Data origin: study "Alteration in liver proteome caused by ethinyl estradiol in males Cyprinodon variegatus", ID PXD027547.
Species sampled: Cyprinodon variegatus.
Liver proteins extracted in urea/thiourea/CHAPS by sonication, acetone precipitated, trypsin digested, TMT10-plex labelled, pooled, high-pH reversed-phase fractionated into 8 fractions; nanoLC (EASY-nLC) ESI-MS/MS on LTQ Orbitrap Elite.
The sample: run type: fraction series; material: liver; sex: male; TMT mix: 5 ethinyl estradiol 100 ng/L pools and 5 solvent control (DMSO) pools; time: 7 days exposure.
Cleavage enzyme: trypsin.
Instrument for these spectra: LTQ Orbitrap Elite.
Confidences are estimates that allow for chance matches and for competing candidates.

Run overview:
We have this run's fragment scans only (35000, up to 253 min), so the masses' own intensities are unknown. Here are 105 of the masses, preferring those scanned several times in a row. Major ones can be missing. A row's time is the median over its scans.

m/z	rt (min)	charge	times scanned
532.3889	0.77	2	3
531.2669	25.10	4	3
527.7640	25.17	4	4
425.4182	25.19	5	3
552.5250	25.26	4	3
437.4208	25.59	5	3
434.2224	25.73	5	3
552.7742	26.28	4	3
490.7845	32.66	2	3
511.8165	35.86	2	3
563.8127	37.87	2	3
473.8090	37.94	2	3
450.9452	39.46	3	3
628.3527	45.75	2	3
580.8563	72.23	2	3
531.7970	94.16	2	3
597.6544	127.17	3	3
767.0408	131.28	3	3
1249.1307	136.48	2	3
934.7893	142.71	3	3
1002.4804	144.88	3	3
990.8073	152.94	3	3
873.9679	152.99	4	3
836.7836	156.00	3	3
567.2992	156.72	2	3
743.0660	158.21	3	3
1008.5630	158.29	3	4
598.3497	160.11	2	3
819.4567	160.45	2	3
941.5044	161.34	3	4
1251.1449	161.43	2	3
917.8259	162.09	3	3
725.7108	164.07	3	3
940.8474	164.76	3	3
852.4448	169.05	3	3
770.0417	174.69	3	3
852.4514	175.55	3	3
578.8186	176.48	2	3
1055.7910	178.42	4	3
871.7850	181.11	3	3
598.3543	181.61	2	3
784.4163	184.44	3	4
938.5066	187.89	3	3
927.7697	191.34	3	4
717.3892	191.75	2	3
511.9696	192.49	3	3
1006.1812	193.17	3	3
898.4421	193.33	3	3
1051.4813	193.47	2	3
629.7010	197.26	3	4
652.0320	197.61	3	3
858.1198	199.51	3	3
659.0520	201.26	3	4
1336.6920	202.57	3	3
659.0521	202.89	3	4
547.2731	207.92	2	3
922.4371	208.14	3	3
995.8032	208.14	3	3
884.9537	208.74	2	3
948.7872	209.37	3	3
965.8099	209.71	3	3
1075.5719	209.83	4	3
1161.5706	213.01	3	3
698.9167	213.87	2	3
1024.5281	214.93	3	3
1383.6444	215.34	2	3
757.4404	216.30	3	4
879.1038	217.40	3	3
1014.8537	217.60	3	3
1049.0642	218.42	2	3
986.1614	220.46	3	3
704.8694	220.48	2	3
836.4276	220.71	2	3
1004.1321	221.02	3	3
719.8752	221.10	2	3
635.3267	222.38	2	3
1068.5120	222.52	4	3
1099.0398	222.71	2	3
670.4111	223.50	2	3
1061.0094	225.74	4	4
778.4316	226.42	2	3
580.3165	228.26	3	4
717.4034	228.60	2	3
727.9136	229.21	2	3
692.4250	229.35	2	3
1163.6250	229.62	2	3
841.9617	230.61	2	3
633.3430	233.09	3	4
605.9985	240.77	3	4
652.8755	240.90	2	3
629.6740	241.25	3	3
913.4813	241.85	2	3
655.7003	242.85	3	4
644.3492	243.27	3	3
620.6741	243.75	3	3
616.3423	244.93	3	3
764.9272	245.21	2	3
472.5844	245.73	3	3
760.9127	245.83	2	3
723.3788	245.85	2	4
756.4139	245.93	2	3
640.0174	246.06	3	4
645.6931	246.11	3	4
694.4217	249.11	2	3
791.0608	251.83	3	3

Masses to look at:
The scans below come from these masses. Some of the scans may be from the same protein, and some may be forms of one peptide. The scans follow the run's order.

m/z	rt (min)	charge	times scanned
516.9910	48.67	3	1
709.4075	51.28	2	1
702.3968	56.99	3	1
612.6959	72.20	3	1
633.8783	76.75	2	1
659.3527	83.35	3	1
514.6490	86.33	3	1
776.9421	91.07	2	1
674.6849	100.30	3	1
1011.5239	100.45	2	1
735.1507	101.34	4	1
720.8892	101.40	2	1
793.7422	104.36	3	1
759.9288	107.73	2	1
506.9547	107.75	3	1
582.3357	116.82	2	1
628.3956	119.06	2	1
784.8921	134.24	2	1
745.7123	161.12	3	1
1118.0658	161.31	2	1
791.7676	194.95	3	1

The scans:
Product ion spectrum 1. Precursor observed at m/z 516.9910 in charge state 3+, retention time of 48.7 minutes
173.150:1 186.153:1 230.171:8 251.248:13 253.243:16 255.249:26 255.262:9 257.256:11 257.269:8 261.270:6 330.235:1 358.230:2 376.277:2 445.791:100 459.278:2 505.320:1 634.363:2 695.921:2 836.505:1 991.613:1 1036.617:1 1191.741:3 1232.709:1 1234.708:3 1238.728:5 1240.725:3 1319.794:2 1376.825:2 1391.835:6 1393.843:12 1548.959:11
Rank 1: [TMT6plex]-QTVK[TMT6plex]EEK[TMT6plex]
Assignment confidence: 0.90
Annotated peaks:
ion	m/z
y1	376.277
y2	505.320
y3	634.363
y6	1191.741
b1	358.230
b2	459.278
a1	330.235
prec	1548.959
tag ion	230.171

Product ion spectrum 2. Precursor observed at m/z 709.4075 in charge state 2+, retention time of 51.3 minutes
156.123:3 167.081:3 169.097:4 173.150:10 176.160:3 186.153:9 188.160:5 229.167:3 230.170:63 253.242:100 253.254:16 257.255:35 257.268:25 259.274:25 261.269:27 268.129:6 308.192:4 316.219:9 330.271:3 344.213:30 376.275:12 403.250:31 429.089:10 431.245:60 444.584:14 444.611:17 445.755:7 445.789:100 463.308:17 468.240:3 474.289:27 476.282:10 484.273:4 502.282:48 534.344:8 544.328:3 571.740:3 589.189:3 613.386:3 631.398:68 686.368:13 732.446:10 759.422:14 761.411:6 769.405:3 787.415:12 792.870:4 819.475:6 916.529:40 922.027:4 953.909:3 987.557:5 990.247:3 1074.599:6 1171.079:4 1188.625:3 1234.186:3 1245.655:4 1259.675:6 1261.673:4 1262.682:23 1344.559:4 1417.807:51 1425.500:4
Rank 1: [TMT6plex]-NSAPSTPASK[TMT6plex]
Assignment confidence: 0.99
Annotated peaks:
ion	m/z
y1	376.275
y2	463.308
y3	534.344
y4	631.398
y5	732.446
y6	819.475
y7	916.529
y9	1074.599
b1	344.213
b2	431.245
b3	502.282
b5	686.368
b6	787.415
y4-H2O	613.386
b3-H2O	484.273
b6-H2O	769.405
a1	316.219
a2	403.250
a3	474.289
a6	759.422
prec	1417.807
tag ion	230.170

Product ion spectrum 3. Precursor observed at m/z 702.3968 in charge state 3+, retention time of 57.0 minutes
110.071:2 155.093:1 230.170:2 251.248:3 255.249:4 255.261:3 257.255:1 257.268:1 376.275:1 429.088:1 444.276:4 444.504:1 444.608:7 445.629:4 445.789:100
Rank 1: [TMT6plex]-K[TMT6plex]QTPTGTDEPESK[TMT6plex]
Assignment confidence: 0.60
Annotated peaks:
ion	m/z
y1	376.275
tag ion	230.170

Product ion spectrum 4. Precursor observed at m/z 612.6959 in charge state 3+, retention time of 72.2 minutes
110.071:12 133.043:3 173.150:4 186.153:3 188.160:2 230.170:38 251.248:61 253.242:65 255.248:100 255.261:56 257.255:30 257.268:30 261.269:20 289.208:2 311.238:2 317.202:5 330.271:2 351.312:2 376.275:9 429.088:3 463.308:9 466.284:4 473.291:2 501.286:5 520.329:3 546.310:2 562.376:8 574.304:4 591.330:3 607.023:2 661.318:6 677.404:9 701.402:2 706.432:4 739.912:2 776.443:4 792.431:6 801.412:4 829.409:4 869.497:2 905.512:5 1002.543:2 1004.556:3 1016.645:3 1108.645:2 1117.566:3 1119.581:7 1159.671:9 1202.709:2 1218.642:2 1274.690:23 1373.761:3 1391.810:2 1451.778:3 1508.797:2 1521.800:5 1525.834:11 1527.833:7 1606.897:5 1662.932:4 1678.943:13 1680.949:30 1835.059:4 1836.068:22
Rank 1: [TMT6plex]-SQEK[TMT6plex]LDDVSK[TMT6plex]
Assignment confidence: 0.90
Annotated peaks:
ion	m/z
y1	376.275
y2	463.308
y3	562.376
y4	677.404
y5	792.431
y6	905.512
y8	1391.810
b1	317.202
b3	574.304
b4^2	466.284
b6	1159.671
b7	1274.690
b8	1373.761
a1	289.208
a3	546.310
prec-NH3^3	607.023
prec	1836.068
tag ion	230.170

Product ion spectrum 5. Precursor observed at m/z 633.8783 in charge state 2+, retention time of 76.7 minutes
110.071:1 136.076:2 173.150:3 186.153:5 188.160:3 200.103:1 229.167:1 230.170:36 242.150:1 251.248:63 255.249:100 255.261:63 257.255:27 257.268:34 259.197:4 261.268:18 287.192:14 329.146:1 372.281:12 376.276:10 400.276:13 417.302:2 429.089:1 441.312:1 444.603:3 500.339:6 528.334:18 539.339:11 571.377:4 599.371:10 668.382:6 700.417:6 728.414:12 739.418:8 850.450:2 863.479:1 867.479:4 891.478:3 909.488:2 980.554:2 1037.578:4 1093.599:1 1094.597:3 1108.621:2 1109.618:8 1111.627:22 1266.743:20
Rank 1: [TMT6plex]-GLQAEYK[TMT6plex]
Assignment confidence: 0.99
Annotated peaks:
ion	m/z
y1	376.276
y2	539.339
y3	668.382
y4	739.418
y5	867.479
y6	980.554
b1	287.192
b2	400.276
b3	528.334
b4	599.371
b5	728.414
b6	891.478
y5-NH3	850.450
a1	259.197
a2	372.281
a3	500.339
a4	571.377
a5	700.417
a6	863.479
prec	1266.743
internal QAE	329.146
imm(Y)	136.076
tag ion	230.170

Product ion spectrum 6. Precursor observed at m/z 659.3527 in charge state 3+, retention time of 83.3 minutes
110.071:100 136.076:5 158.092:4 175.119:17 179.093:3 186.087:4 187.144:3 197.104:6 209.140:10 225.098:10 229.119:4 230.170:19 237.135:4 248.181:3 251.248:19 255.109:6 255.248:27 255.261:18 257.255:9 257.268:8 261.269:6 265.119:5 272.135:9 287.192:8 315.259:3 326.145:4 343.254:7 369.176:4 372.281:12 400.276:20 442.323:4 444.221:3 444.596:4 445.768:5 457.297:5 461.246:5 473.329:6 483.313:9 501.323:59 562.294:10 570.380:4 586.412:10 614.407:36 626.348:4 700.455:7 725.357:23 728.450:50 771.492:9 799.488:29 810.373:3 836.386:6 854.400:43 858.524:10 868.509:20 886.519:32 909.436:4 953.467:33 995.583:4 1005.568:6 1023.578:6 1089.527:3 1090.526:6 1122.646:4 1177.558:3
Rank 1: [TMT6plex]-GITINASHVEYTTANR
Assignment confidence: 0.99
Annotated peaks:
ion	m/z
y1	175.119
y4	461.246
y5	562.294
y6	725.357
y7	854.400
y8	953.467
y9	1090.526
y10	1177.558
b1	287.192
b2	400.276
b3	501.323
b4	614.407
b5	728.450
b6	799.488
b7	886.519
b8	1023.578
b9	1122.646
b10^2	626.348
y1-NH3	158.092
y2-NH3	272.135
y4-NH3	444.221
y7-H2O	836.386
b3-H2O	483.313
b7-H2O	868.509
b8-H2O	1005.568
a2	372.281
a3	473.329
a4	586.412
a5	700.455
a6	771.492
a7	858.524
a8	995.583
internal NA	186.087
internal SH-CO	197.104
internal HV-CO	209.140
internal SH	225.098
internal VE	229.119
internal HV	237.135
internal YT	265.119
imm(H)	110.071
imm(Y)	136.076
tag ion	230.170

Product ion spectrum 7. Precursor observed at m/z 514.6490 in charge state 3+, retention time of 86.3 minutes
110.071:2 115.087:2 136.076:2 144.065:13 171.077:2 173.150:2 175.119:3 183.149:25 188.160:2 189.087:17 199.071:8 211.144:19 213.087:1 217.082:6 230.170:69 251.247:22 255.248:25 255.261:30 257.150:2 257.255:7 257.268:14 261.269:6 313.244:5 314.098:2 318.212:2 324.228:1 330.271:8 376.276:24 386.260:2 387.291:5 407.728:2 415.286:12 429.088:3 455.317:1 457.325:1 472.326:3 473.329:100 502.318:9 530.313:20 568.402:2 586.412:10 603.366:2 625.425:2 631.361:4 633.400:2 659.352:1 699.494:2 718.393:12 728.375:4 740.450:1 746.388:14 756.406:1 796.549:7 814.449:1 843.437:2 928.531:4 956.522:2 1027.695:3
Rank 1: DTDGK[TMT6plex]PLLPK[TMT6plex]
Assignment confidence: 0.99
Annotated peaks:
ion	m/z
y1	376.276
y2	473.329
y3	586.412
y4	699.494
y5	796.549
b2	217.082
b5	746.388
b6	843.437
b7	956.522
y2-H2O	455.317
y3-H2O	568.402
b2-H2O	199.071
b3-H2O	314.098
b5-H2O	728.375
a2	189.087
a5	718.393
a7	928.531
internal PLL	324.228
internal DGK[TMT6plex]	530.313
internal GK[TMT6plex]PL	625.425
internal TDGK[TMT6plex]	631.361
tag ion	230.170

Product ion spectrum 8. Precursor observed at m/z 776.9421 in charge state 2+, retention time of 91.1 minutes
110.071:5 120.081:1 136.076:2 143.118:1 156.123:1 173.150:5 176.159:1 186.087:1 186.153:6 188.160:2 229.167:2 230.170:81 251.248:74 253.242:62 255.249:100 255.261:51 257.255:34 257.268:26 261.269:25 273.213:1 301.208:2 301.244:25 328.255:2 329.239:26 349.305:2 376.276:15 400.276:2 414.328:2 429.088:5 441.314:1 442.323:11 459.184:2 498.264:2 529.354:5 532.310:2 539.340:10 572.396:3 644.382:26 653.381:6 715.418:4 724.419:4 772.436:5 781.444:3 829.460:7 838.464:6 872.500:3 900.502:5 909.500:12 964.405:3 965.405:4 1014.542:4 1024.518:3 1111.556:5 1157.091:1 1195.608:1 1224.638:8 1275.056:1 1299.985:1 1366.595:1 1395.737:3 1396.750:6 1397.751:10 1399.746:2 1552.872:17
Rank 1: [TMT6plex]-VLSDAGGANYK[TMT6plex]
Assignment confidence: 0.99
Annotated peaks:
ion	m/z
y1	376.276
y2	539.340
y3	653.381
y4	724.419
y5	781.444
y6	838.464
y7	909.500
y8	1024.518
y9	1111.556
y10	1224.638
b1	329.239
b2	442.323
b3	529.354
b4	644.382
b5	715.418
b6	772.436
b7	829.460
b8	900.502
b9	1014.542
a1	301.244
a2	414.328
a8	872.500
prec	1552.872
internal AGG	186.087
imm(Y)	136.076
tag ion	230.170

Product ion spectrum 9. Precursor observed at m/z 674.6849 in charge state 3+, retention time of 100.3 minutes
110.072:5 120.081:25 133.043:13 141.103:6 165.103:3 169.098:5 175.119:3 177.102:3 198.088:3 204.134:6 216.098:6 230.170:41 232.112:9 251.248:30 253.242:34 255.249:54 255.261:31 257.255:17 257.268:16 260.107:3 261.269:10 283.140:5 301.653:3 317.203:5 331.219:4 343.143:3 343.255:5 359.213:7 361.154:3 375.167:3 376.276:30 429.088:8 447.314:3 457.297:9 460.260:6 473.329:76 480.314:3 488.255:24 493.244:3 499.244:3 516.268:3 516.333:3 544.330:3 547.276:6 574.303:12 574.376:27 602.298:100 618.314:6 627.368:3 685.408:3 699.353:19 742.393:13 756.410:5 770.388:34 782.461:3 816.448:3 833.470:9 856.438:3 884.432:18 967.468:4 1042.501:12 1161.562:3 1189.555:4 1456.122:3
Rank 1: [TMT6plex]-EENPANTGFC[Carbamidomethyl]VTPK[TMT6plex]
Assignment confidence: 0.99
Annotated peaks:
ion	m/z
y1	376.276
y2	473.329
y3	574.376
y5	833.470
b1	359.213
b2	488.255
b3	602.298
b4	699.353
b5	770.388
b6	884.432
b8	1042.501
y5-NH3	816.448
y9-NH3^2	618.314
b7-H2O	967.468
a1	331.219
a2	460.260
a3	574.303
a5	742.393
a6	856.438
internal PA-CO	141.103
internal PA	169.098
internal NT-H2O	198.088
internal NT	216.098
internal C[Carbamidomethyl]V-CO	232.112
internal C[Carbamidomethyl]V	260.107
internal NPA	283.140
internal C[Carbamidomethyl]VT-H2O	343.143
internal C[Carbamidomethyl]VT	361.154
imm(F)	120.081
imm(C(cam))	133.043
tag ion	230.170

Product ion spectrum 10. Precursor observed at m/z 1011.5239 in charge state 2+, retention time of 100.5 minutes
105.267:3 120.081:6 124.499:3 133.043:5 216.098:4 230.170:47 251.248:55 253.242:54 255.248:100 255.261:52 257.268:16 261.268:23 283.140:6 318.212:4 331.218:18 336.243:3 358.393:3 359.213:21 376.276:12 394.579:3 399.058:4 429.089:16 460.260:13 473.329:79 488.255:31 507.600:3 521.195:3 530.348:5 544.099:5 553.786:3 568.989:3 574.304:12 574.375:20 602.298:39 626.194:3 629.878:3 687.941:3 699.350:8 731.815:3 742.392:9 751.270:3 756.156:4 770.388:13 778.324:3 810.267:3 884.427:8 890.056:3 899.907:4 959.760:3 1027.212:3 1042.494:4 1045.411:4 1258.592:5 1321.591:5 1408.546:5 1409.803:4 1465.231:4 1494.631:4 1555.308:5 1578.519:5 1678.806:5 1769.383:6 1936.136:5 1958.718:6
The same neutral mass as scan 9, at another charge and at about the same time. Shared peaks include that scan's b3, b4, b5, b6, b8, y1, y2 and y3.
Rank 1: [TMT6plex]-EENPANTGFC[Carbamidomethyl]VTPK[TMT6plex]
Assignment confidence: 0.99
Annotated peaks:
ion	m/z
y1	376.276
y2	473.329
y3	574.375
b1	359.213
b2	488.255
b3	602.298
b4	699.350
b5	770.388
b6	884.427
b8	1042.494
a1	331.218
a2	460.260
a3	574.304
a5	742.392
internal NPA	283.140
imm(F)	120.081
imm(C(cam))	133.043
tag ion	230.170

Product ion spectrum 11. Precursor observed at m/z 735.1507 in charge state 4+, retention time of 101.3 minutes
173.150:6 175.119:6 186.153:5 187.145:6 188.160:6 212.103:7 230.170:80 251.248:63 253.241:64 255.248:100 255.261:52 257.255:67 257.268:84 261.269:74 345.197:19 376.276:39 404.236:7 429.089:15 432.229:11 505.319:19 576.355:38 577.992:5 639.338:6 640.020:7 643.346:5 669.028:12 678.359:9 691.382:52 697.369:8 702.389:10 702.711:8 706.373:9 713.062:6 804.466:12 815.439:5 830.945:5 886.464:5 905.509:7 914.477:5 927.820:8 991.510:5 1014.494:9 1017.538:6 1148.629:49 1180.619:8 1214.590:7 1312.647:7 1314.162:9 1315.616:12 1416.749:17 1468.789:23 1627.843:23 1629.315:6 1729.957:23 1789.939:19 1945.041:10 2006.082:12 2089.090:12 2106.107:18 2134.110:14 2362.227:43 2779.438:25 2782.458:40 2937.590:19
Rank 1: [TMT6plex]-DSPFK[TMT6plex]DERPNISTSTLDAEK[TMT6plex]
Assignment confidence: 0.99
Annotated peaks:
ion	m/z
y1	376.276
y2	505.319
y3	576.355
y4	691.382
y5	804.466
y6	905.509
y9	1180.619
y13^2	830.945
y14	1789.939
b1	345.197
b2	432.229
b6	1148.629
b7^2	639.338
b14^3	678.359
b15	2134.110
b17	2362.227
y14-H2O^2	886.464
b8-NH3	1416.749
b10-NH3	1627.843
b12-NH3^2	914.477
a2	404.236
a15	2106.107
tag ion	230.170

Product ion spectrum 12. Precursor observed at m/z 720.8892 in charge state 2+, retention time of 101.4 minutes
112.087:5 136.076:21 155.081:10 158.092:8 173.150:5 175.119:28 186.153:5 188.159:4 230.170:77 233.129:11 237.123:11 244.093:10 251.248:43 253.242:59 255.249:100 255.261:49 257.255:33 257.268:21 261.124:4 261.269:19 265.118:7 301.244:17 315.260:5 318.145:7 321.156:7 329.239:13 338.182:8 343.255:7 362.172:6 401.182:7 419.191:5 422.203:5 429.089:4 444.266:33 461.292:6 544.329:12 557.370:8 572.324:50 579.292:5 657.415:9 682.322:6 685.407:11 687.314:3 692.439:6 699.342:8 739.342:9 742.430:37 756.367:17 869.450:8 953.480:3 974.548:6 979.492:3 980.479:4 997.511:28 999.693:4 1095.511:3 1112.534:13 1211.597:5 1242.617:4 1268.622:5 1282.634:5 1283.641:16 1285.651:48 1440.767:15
Rank 1: [TMT6plex]-VDQIGPYTYR
Assignment confidence: 0.99
Annotated peaks:
ion	m/z
y1	175.119
y2	338.182
y5	699.342
y6	756.367
y7	869.450
y8	997.511
y9	1112.534
b1	329.239
b2	444.266
b3	572.324
b4	685.407
b5	742.430
y1-NH3	158.092
y2-NH3	321.156
y3-NH3	422.203
y5-NH3	682.322
y6-NH3	739.342
y8-H2O	979.492
y8-NH3	980.479
y9-NH3	1095.511
a1	301.244
a3	544.329
a4	657.415
prec	1440.767
internal GPY	318.145
internal PYT	362.172
internal GPYT	419.191
imm(R-NH3)	112.087
imm(Y)	136.076
tag ion	230.170

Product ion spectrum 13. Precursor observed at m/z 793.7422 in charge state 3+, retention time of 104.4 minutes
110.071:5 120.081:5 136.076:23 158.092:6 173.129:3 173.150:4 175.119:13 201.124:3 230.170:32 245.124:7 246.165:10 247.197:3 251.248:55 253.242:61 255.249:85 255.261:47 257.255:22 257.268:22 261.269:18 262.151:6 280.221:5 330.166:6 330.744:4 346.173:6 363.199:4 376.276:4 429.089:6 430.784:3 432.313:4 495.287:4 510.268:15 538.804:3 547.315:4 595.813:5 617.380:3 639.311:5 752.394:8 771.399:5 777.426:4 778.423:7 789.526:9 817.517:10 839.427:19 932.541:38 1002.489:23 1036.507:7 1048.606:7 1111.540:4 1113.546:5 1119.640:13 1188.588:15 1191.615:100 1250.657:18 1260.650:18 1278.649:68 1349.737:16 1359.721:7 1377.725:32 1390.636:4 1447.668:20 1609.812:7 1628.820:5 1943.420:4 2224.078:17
Rank 1: [TMT6plex]-K[TMT6plex]TEDGSDSVYSLEFTSR
Assignment confidence: 0.99
Annotated peaks:
ion	m/z
y1	175.119
y2	262.151
y3	363.199
y4	510.268
y5	639.311
y6	752.394
y7	839.427
y8	1002.489
y10	1188.588
y12	1390.636
y13	1447.668
b3	817.517
b4	932.541
b5^2	495.287
b6^2	538.804
b7	1191.615
b8	1278.649
b9	1377.725
y1-NH3	158.092
y2-NH3	245.124
y3-NH3	346.173
b8-H2O	1260.650
b9-H2O	1359.721
b11-H2O	1609.812
a3	789.526
a8	1250.657
a9	1349.737
internal SL-CO	173.129
internal SL	201.124
internal SLE	330.166
imm(F)	120.081
imm(Y)	136.076
tag ion	230.170

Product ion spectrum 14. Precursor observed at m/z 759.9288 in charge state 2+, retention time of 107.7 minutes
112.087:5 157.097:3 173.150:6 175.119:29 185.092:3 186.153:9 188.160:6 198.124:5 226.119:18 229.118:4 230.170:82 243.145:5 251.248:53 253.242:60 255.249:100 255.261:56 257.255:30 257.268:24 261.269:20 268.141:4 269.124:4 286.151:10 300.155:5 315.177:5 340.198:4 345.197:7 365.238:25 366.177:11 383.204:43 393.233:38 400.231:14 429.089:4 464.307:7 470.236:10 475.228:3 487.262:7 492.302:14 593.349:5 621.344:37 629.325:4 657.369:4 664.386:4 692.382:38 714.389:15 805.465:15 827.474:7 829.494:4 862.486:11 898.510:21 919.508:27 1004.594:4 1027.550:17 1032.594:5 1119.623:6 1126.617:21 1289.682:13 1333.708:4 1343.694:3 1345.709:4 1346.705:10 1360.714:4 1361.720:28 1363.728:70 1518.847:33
Rank 1: [TMT6plex]-YVEAIGGLSPQR
Assignment confidence: 0.99
Annotated peaks:
ion	m/z
y1	175.119
y3	400.231
y4	487.262
y6	657.369
y7	714.389
y8	827.474
y9	898.510
y10	1027.550
y11	1126.617
b1	393.233
b2	492.302
b3	621.344
b4	692.382
b5	805.465
b6	862.486
b7	919.508
b8	1032.594
b9	1119.623
y2-NH3	286.151
y3-NH3	383.204
y4-NH3	470.236
a1	365.238
a2	464.307
a3	593.349
a4	664.386
a8	1004.594
prec	1518.847
internal VEA	300.155
imm(R-NH3)	112.087
tag ion	230.170

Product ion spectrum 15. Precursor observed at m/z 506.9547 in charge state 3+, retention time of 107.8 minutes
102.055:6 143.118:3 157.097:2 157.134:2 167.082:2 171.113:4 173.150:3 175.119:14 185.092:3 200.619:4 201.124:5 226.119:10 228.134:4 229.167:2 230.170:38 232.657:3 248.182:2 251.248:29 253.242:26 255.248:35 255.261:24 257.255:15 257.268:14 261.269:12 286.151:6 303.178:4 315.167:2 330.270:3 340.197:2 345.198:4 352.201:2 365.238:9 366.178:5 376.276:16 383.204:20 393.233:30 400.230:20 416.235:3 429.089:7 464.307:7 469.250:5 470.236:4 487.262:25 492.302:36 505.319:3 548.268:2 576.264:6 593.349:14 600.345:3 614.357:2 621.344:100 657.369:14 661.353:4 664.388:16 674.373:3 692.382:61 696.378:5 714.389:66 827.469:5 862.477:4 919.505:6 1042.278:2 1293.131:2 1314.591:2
The same neutral mass as scan 14, in a different charge state and at about the same time. Recurring here: that scan's b4, b7, y1, y3, y4, y6, y7 and y8.
Rank 1: [TMT6plex]-YVEAIGGLSPQR
Assignment confidence: 0.99
Annotated peaks:
ion	m/z
y1	175.119
y2	303.178
y3	400.230
y3^2	200.619
y4	487.262
y5	600.345
y6	657.369
y7	714.389
y8	827.469
b1	393.233
b2	492.302
b3	621.344
b4	692.382
b7	919.505
y2-NH3	286.151
y3-NH3	383.204
y4-H2O	469.250
y4-NH3	470.236
y7-H2O	696.378
b4-H2O	674.373
a1	365.238
a2	464.307
a3	593.349
a4	664.388
internal IG-CO	143.118
internal SP-CO	157.097
internal SP-H2O	167.082
internal IG	171.113
internal SP	185.092
internal LS	201.124
internal PQ	226.119
internal IGG	228.134
internal GGLS	315.167
imm(E)	102.055
tag ion	230.170

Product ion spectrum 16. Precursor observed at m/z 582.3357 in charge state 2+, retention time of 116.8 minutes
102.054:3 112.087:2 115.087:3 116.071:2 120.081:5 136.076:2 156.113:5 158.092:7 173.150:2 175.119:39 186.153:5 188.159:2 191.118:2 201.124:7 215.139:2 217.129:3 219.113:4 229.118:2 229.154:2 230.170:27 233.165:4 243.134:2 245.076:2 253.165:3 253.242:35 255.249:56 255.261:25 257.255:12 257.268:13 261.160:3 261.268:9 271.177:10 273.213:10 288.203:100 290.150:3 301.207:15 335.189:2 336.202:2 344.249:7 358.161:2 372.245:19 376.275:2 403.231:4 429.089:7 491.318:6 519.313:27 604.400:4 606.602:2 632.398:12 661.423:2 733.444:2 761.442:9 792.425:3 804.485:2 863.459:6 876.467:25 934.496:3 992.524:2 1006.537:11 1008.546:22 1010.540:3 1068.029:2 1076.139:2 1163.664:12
Rank 1: [TMT6plex]-AAFLEDIR
Assignment confidence: 0.99
Annotated peaks:
ion	m/z
y1	175.119
y2	288.203
y3	403.231
y6	792.425
y7	863.459
b1	301.207
b2	372.245
b3	519.313
b4	632.398
b5	761.442
b6	876.467
y1-NH3	158.092
y2-NH3	271.177
a1	273.213
a2	344.249
a3	491.318
a4	604.400
a5	733.444
prec	1163.664
internal AF-CO	191.118
internal DI-CO	201.124
internal LE-CO	215.139
internal AF	219.113
internal DI	229.118
internal FL-CO	233.165
internal LE	243.134
internal ED	245.076
internal FL	261.160
internal LED	358.161
imm(E)	102.054
imm(R-NH3)	112.087
imm(F)	120.081
tag ion	230.170

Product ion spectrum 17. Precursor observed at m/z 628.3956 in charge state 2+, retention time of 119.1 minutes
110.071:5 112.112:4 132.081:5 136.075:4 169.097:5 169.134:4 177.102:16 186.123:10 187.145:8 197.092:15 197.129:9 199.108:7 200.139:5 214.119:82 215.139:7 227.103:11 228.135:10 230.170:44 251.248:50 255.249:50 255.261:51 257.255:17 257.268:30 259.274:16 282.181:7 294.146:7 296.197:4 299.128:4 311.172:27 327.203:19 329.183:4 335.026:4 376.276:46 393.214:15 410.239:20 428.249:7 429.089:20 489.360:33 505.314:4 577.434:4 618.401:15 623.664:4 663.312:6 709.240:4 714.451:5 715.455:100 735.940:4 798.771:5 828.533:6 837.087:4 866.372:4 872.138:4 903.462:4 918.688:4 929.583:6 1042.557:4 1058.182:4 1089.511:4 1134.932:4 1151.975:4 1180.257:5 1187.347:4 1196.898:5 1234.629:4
Rank 1: VNLTIPEIK[TMT6plex]
Assignment confidence: 0.99
Annotated peaks:
ion	m/z
y1	376.276
y2	489.360
y3	618.401
y4	715.455
y5	828.533
y6	929.583
b2	214.119
b3	327.203
b4	428.249
b2-NH3	197.092
b4-H2O	410.239
a2	186.123
internal NLT-H2O	311.172
internal NLT	329.183
tag ion	230.170

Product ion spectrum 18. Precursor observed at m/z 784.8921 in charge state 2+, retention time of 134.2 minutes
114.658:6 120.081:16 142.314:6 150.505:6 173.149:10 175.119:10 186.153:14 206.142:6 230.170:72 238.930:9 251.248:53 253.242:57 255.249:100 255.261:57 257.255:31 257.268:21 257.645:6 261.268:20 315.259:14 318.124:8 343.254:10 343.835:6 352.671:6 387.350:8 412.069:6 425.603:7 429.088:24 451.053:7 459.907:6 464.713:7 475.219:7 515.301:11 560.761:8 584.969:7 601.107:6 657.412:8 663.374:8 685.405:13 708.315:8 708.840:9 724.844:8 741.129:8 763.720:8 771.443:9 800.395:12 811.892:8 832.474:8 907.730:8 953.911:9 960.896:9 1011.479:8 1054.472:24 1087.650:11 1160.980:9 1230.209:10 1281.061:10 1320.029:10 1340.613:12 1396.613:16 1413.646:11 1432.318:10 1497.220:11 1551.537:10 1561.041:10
Rank 1: [TMT6plex]-LGDGLFLEC[Carbamidomethyl]C[Carbamidomethyl]R
Assignment confidence: 0.70
Annotated peaks:
ion	m/z
y1	175.119
y8	1054.472
b1	343.254
b3	515.301
b5	685.405
b6	832.474
y2-NH3	318.124
a1	315.259
a5	657.412
imm(F)	120.081
tag ion	230.170

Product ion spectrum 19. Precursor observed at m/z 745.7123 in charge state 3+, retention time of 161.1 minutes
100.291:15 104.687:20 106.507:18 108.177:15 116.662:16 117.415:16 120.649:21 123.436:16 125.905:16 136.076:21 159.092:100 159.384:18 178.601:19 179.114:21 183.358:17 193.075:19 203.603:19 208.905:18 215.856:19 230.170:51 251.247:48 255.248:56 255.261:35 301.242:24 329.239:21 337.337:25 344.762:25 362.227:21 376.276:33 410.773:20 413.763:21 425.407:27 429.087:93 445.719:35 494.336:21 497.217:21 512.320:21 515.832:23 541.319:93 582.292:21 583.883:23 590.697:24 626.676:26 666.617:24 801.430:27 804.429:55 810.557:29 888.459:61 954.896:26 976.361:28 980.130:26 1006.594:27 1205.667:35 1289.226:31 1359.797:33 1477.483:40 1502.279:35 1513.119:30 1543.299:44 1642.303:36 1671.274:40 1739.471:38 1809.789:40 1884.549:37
Rank 1: [TMT6plex]-VPDPYSWLEDPDSEK[TMT6plex]
Assignment confidence: 0.90
Annotated peaks:
ion	m/z
y1	376.276
y5	804.429
b1	329.239
b3	541.319
b5	801.430
b6	888.459
a1	301.242
imm(Y)	136.076
imm(W)	159.092
tag ion	230.170

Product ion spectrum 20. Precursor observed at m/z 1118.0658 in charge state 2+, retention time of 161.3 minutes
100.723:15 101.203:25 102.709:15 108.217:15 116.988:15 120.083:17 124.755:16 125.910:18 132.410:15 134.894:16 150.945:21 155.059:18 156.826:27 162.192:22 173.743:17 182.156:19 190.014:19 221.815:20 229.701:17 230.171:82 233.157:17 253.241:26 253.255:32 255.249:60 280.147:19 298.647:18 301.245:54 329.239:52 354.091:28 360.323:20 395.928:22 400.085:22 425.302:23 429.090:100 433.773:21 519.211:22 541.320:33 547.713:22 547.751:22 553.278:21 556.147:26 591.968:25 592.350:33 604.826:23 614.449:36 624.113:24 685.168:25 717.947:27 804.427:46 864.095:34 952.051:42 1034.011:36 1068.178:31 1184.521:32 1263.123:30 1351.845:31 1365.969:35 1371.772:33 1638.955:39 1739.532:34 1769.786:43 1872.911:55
Same neutral mass as scan 19, at another charge and at about the same time. Recurring here: that scan's b1, b3 and y5.
Rank 1: [TMT6plex]-VPDPYSWLEDPDSEK[TMT6plex]
Assignment confidence: 0.90
Annotated peaks:
ion	m/z
y3	592.350
y5	804.427
b1	329.239
b3	541.320
a1	301.245
tag ion	230.171

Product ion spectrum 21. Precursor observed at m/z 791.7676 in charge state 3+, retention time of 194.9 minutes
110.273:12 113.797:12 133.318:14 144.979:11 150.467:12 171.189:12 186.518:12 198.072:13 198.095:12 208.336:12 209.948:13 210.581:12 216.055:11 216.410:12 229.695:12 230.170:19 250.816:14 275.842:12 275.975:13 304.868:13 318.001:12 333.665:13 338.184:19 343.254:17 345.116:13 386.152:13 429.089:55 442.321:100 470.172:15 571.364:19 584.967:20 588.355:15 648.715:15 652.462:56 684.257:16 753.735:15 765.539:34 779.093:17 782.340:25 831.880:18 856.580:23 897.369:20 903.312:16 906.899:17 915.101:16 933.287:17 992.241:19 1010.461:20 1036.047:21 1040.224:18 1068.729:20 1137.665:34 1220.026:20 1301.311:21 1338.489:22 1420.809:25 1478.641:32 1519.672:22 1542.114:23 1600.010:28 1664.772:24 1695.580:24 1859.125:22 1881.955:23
Rank 1: [TMT6plex]-LVPLLEAGDIIIDGGNSEYR
Assignment confidence: 0.90
Annotated peaks:
ion	m/z
y2	338.184
y7	782.340
y8	897.369
y9	1010.461
b1	343.254
b2	442.321
b4	652.462
b5	765.539
b9	1137.665
tag ion	230.170

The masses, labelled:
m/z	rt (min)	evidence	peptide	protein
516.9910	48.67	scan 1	[TMT6plex]-QTVK[TMT6plex]EEK[TMT6plex]	Nucleophosmin 1a (A0A3Q2GFJ3)
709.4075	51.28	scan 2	[TMT6plex]-NSAPSTPASK[TMT6plex]	Nucleophosmin 1a (A0A3Q2GFJ3)
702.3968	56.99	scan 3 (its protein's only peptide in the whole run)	[TMT6plex]-K[TMT6plex]QTPTGTDEPESK[TMT6plex] (uncertain)	A kinase (PRKA) anchor protein 8-like (A0A3Q2CHT0), if the peptide is right (rests on one peptide)
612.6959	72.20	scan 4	[TMT6plex]-SQEK[TMT6plex]LDDVSK[TMT6plex]	Hydroxysteroid (17-beta) dehydrogenase 12b (A0A3Q2CDU9)
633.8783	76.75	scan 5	[TMT6plex]-GLQAEYK[TMT6plex]	Hydroxysteroid (17-beta) dehydrogenase 12b (A0A3Q2CDU9)
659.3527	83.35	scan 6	[TMT6plex]-GITINASHVEYTTANR	Elongation factor Tu (A0A3Q2GD18)
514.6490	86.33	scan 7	DTDGK[TMT6plex]PLLPK[TMT6plex]	6-phosphogluconate dehydrogenase, decarboxylating (A0A3Q2FZD7)
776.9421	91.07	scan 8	[TMT6plex]-VLSDAGGANYK[TMT6plex]	Elongation factor Tu (A0A3Q2GD18)
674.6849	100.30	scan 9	[TMT6plex]-EENPANTGFC[Carbamidomethyl]VTPK[TMT6plex]	Scavenger receptor class B, member 2c (A0A3Q2D3R5)
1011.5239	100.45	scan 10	[TMT6plex]-EENPANTGFC[Carbamidomethyl]VTPK[TMT6plex]	Scavenger receptor class B, member 2c (A0A3Q2D3R5)
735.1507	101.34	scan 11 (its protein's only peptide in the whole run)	[TMT6plex]-DSPFK[TMT6plex]DERPNISTSTLDAEK[TMT6plex]	Selenoprotein M (A0A3Q2DJB0) (rests on one peptide)
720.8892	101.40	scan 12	[TMT6plex]-VDQIGPYTYR	Scavenger receptor class B, member 2c (A0A3Q2D3R5)
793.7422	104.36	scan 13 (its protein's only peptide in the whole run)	[TMT6plex]-K[TMT6plex]TEDGSDSVYSLEFTSR	Kininogen-1-like (A0A3Q2GHY2) (rests on one peptide)
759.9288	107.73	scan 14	[TMT6plex]-YVEAIGGLSPQR	Scavenger receptor class B, member 2c (A0A3Q2D3R5)
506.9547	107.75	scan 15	[TMT6plex]-YVEAIGGLSPQR	Scavenger receptor class B, member 2c (A0A3Q2D3R5)
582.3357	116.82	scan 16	[TMT6plex]-AAFLEDIR	6-phosphogluconate dehydrogenase, decarboxylating (A0A3Q2FZD7)
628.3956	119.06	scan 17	VNLTIPEIK[TMT6plex]	Nucleophosmin 1a (A0A3Q2GFJ3)
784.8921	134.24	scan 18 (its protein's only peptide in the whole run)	[TMT6plex]-LGDGLFLEC[Carbamidomethyl]C[Carbamidomethyl]R (uncertain)	Isocitrate dehydrogenase [NAD] subunit, mitochondrial (A0A3Q2DIU5), if the peptide is right (rests on one peptide)
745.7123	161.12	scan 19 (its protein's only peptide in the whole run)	[TMT6plex]-VPDPYSWLEDPDSEK[TMT6plex]	Prolyl endopeptidase (A0A3Q2C866) (rests on one peptide)
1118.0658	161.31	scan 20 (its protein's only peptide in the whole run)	[TMT6plex]-VPDPYSWLEDPDSEK[TMT6plex]	Prolyl endopeptidase (A0A3Q2C866) (rests on one peptide)
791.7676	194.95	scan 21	[TMT6plex]-LVPLLEAGDIIIDGGNSEYR	6-phosphogluconate dehydrogenase, decarboxylating (A0A3Q2FZD7)

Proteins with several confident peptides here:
- Scans 1, 2 and 17: 3 peptides of Nucleophosmin 1a (A0A3Q2GFJ3). These scans cover residues 210-219, 238-246 and 290-296 of its 296 residues.
- Scans 4 and 5: 2 peptides of Hydroxysteroid (17-beta) dehydrogenase 12b (A0A3Q2CDU9). These scans cover residues 37-46 and 164-170 of its 262 residues.
- Scans 6 and 8: 2 peptides of Elongation factor Tu (A0A3Q2GD18). These scans cover residues 75-85 and 100-115 of its 446 residues.
- Scans 7, 16 and 21: 3 peptides of 6-phosphogluconate dehydrogenase, decarboxylating (A0A3Q2FZD7). These scans cover residues 88-107, 244-253 and 317-324 of its 483 residues.
- Scans 9, 10, 12, 14 and 15: 3 peptides of Scavenger receptor class B, member 2c (A0A3Q2D3R5). These scans cover residues 85-94, 307-320 and 353-364 of its 514 residues.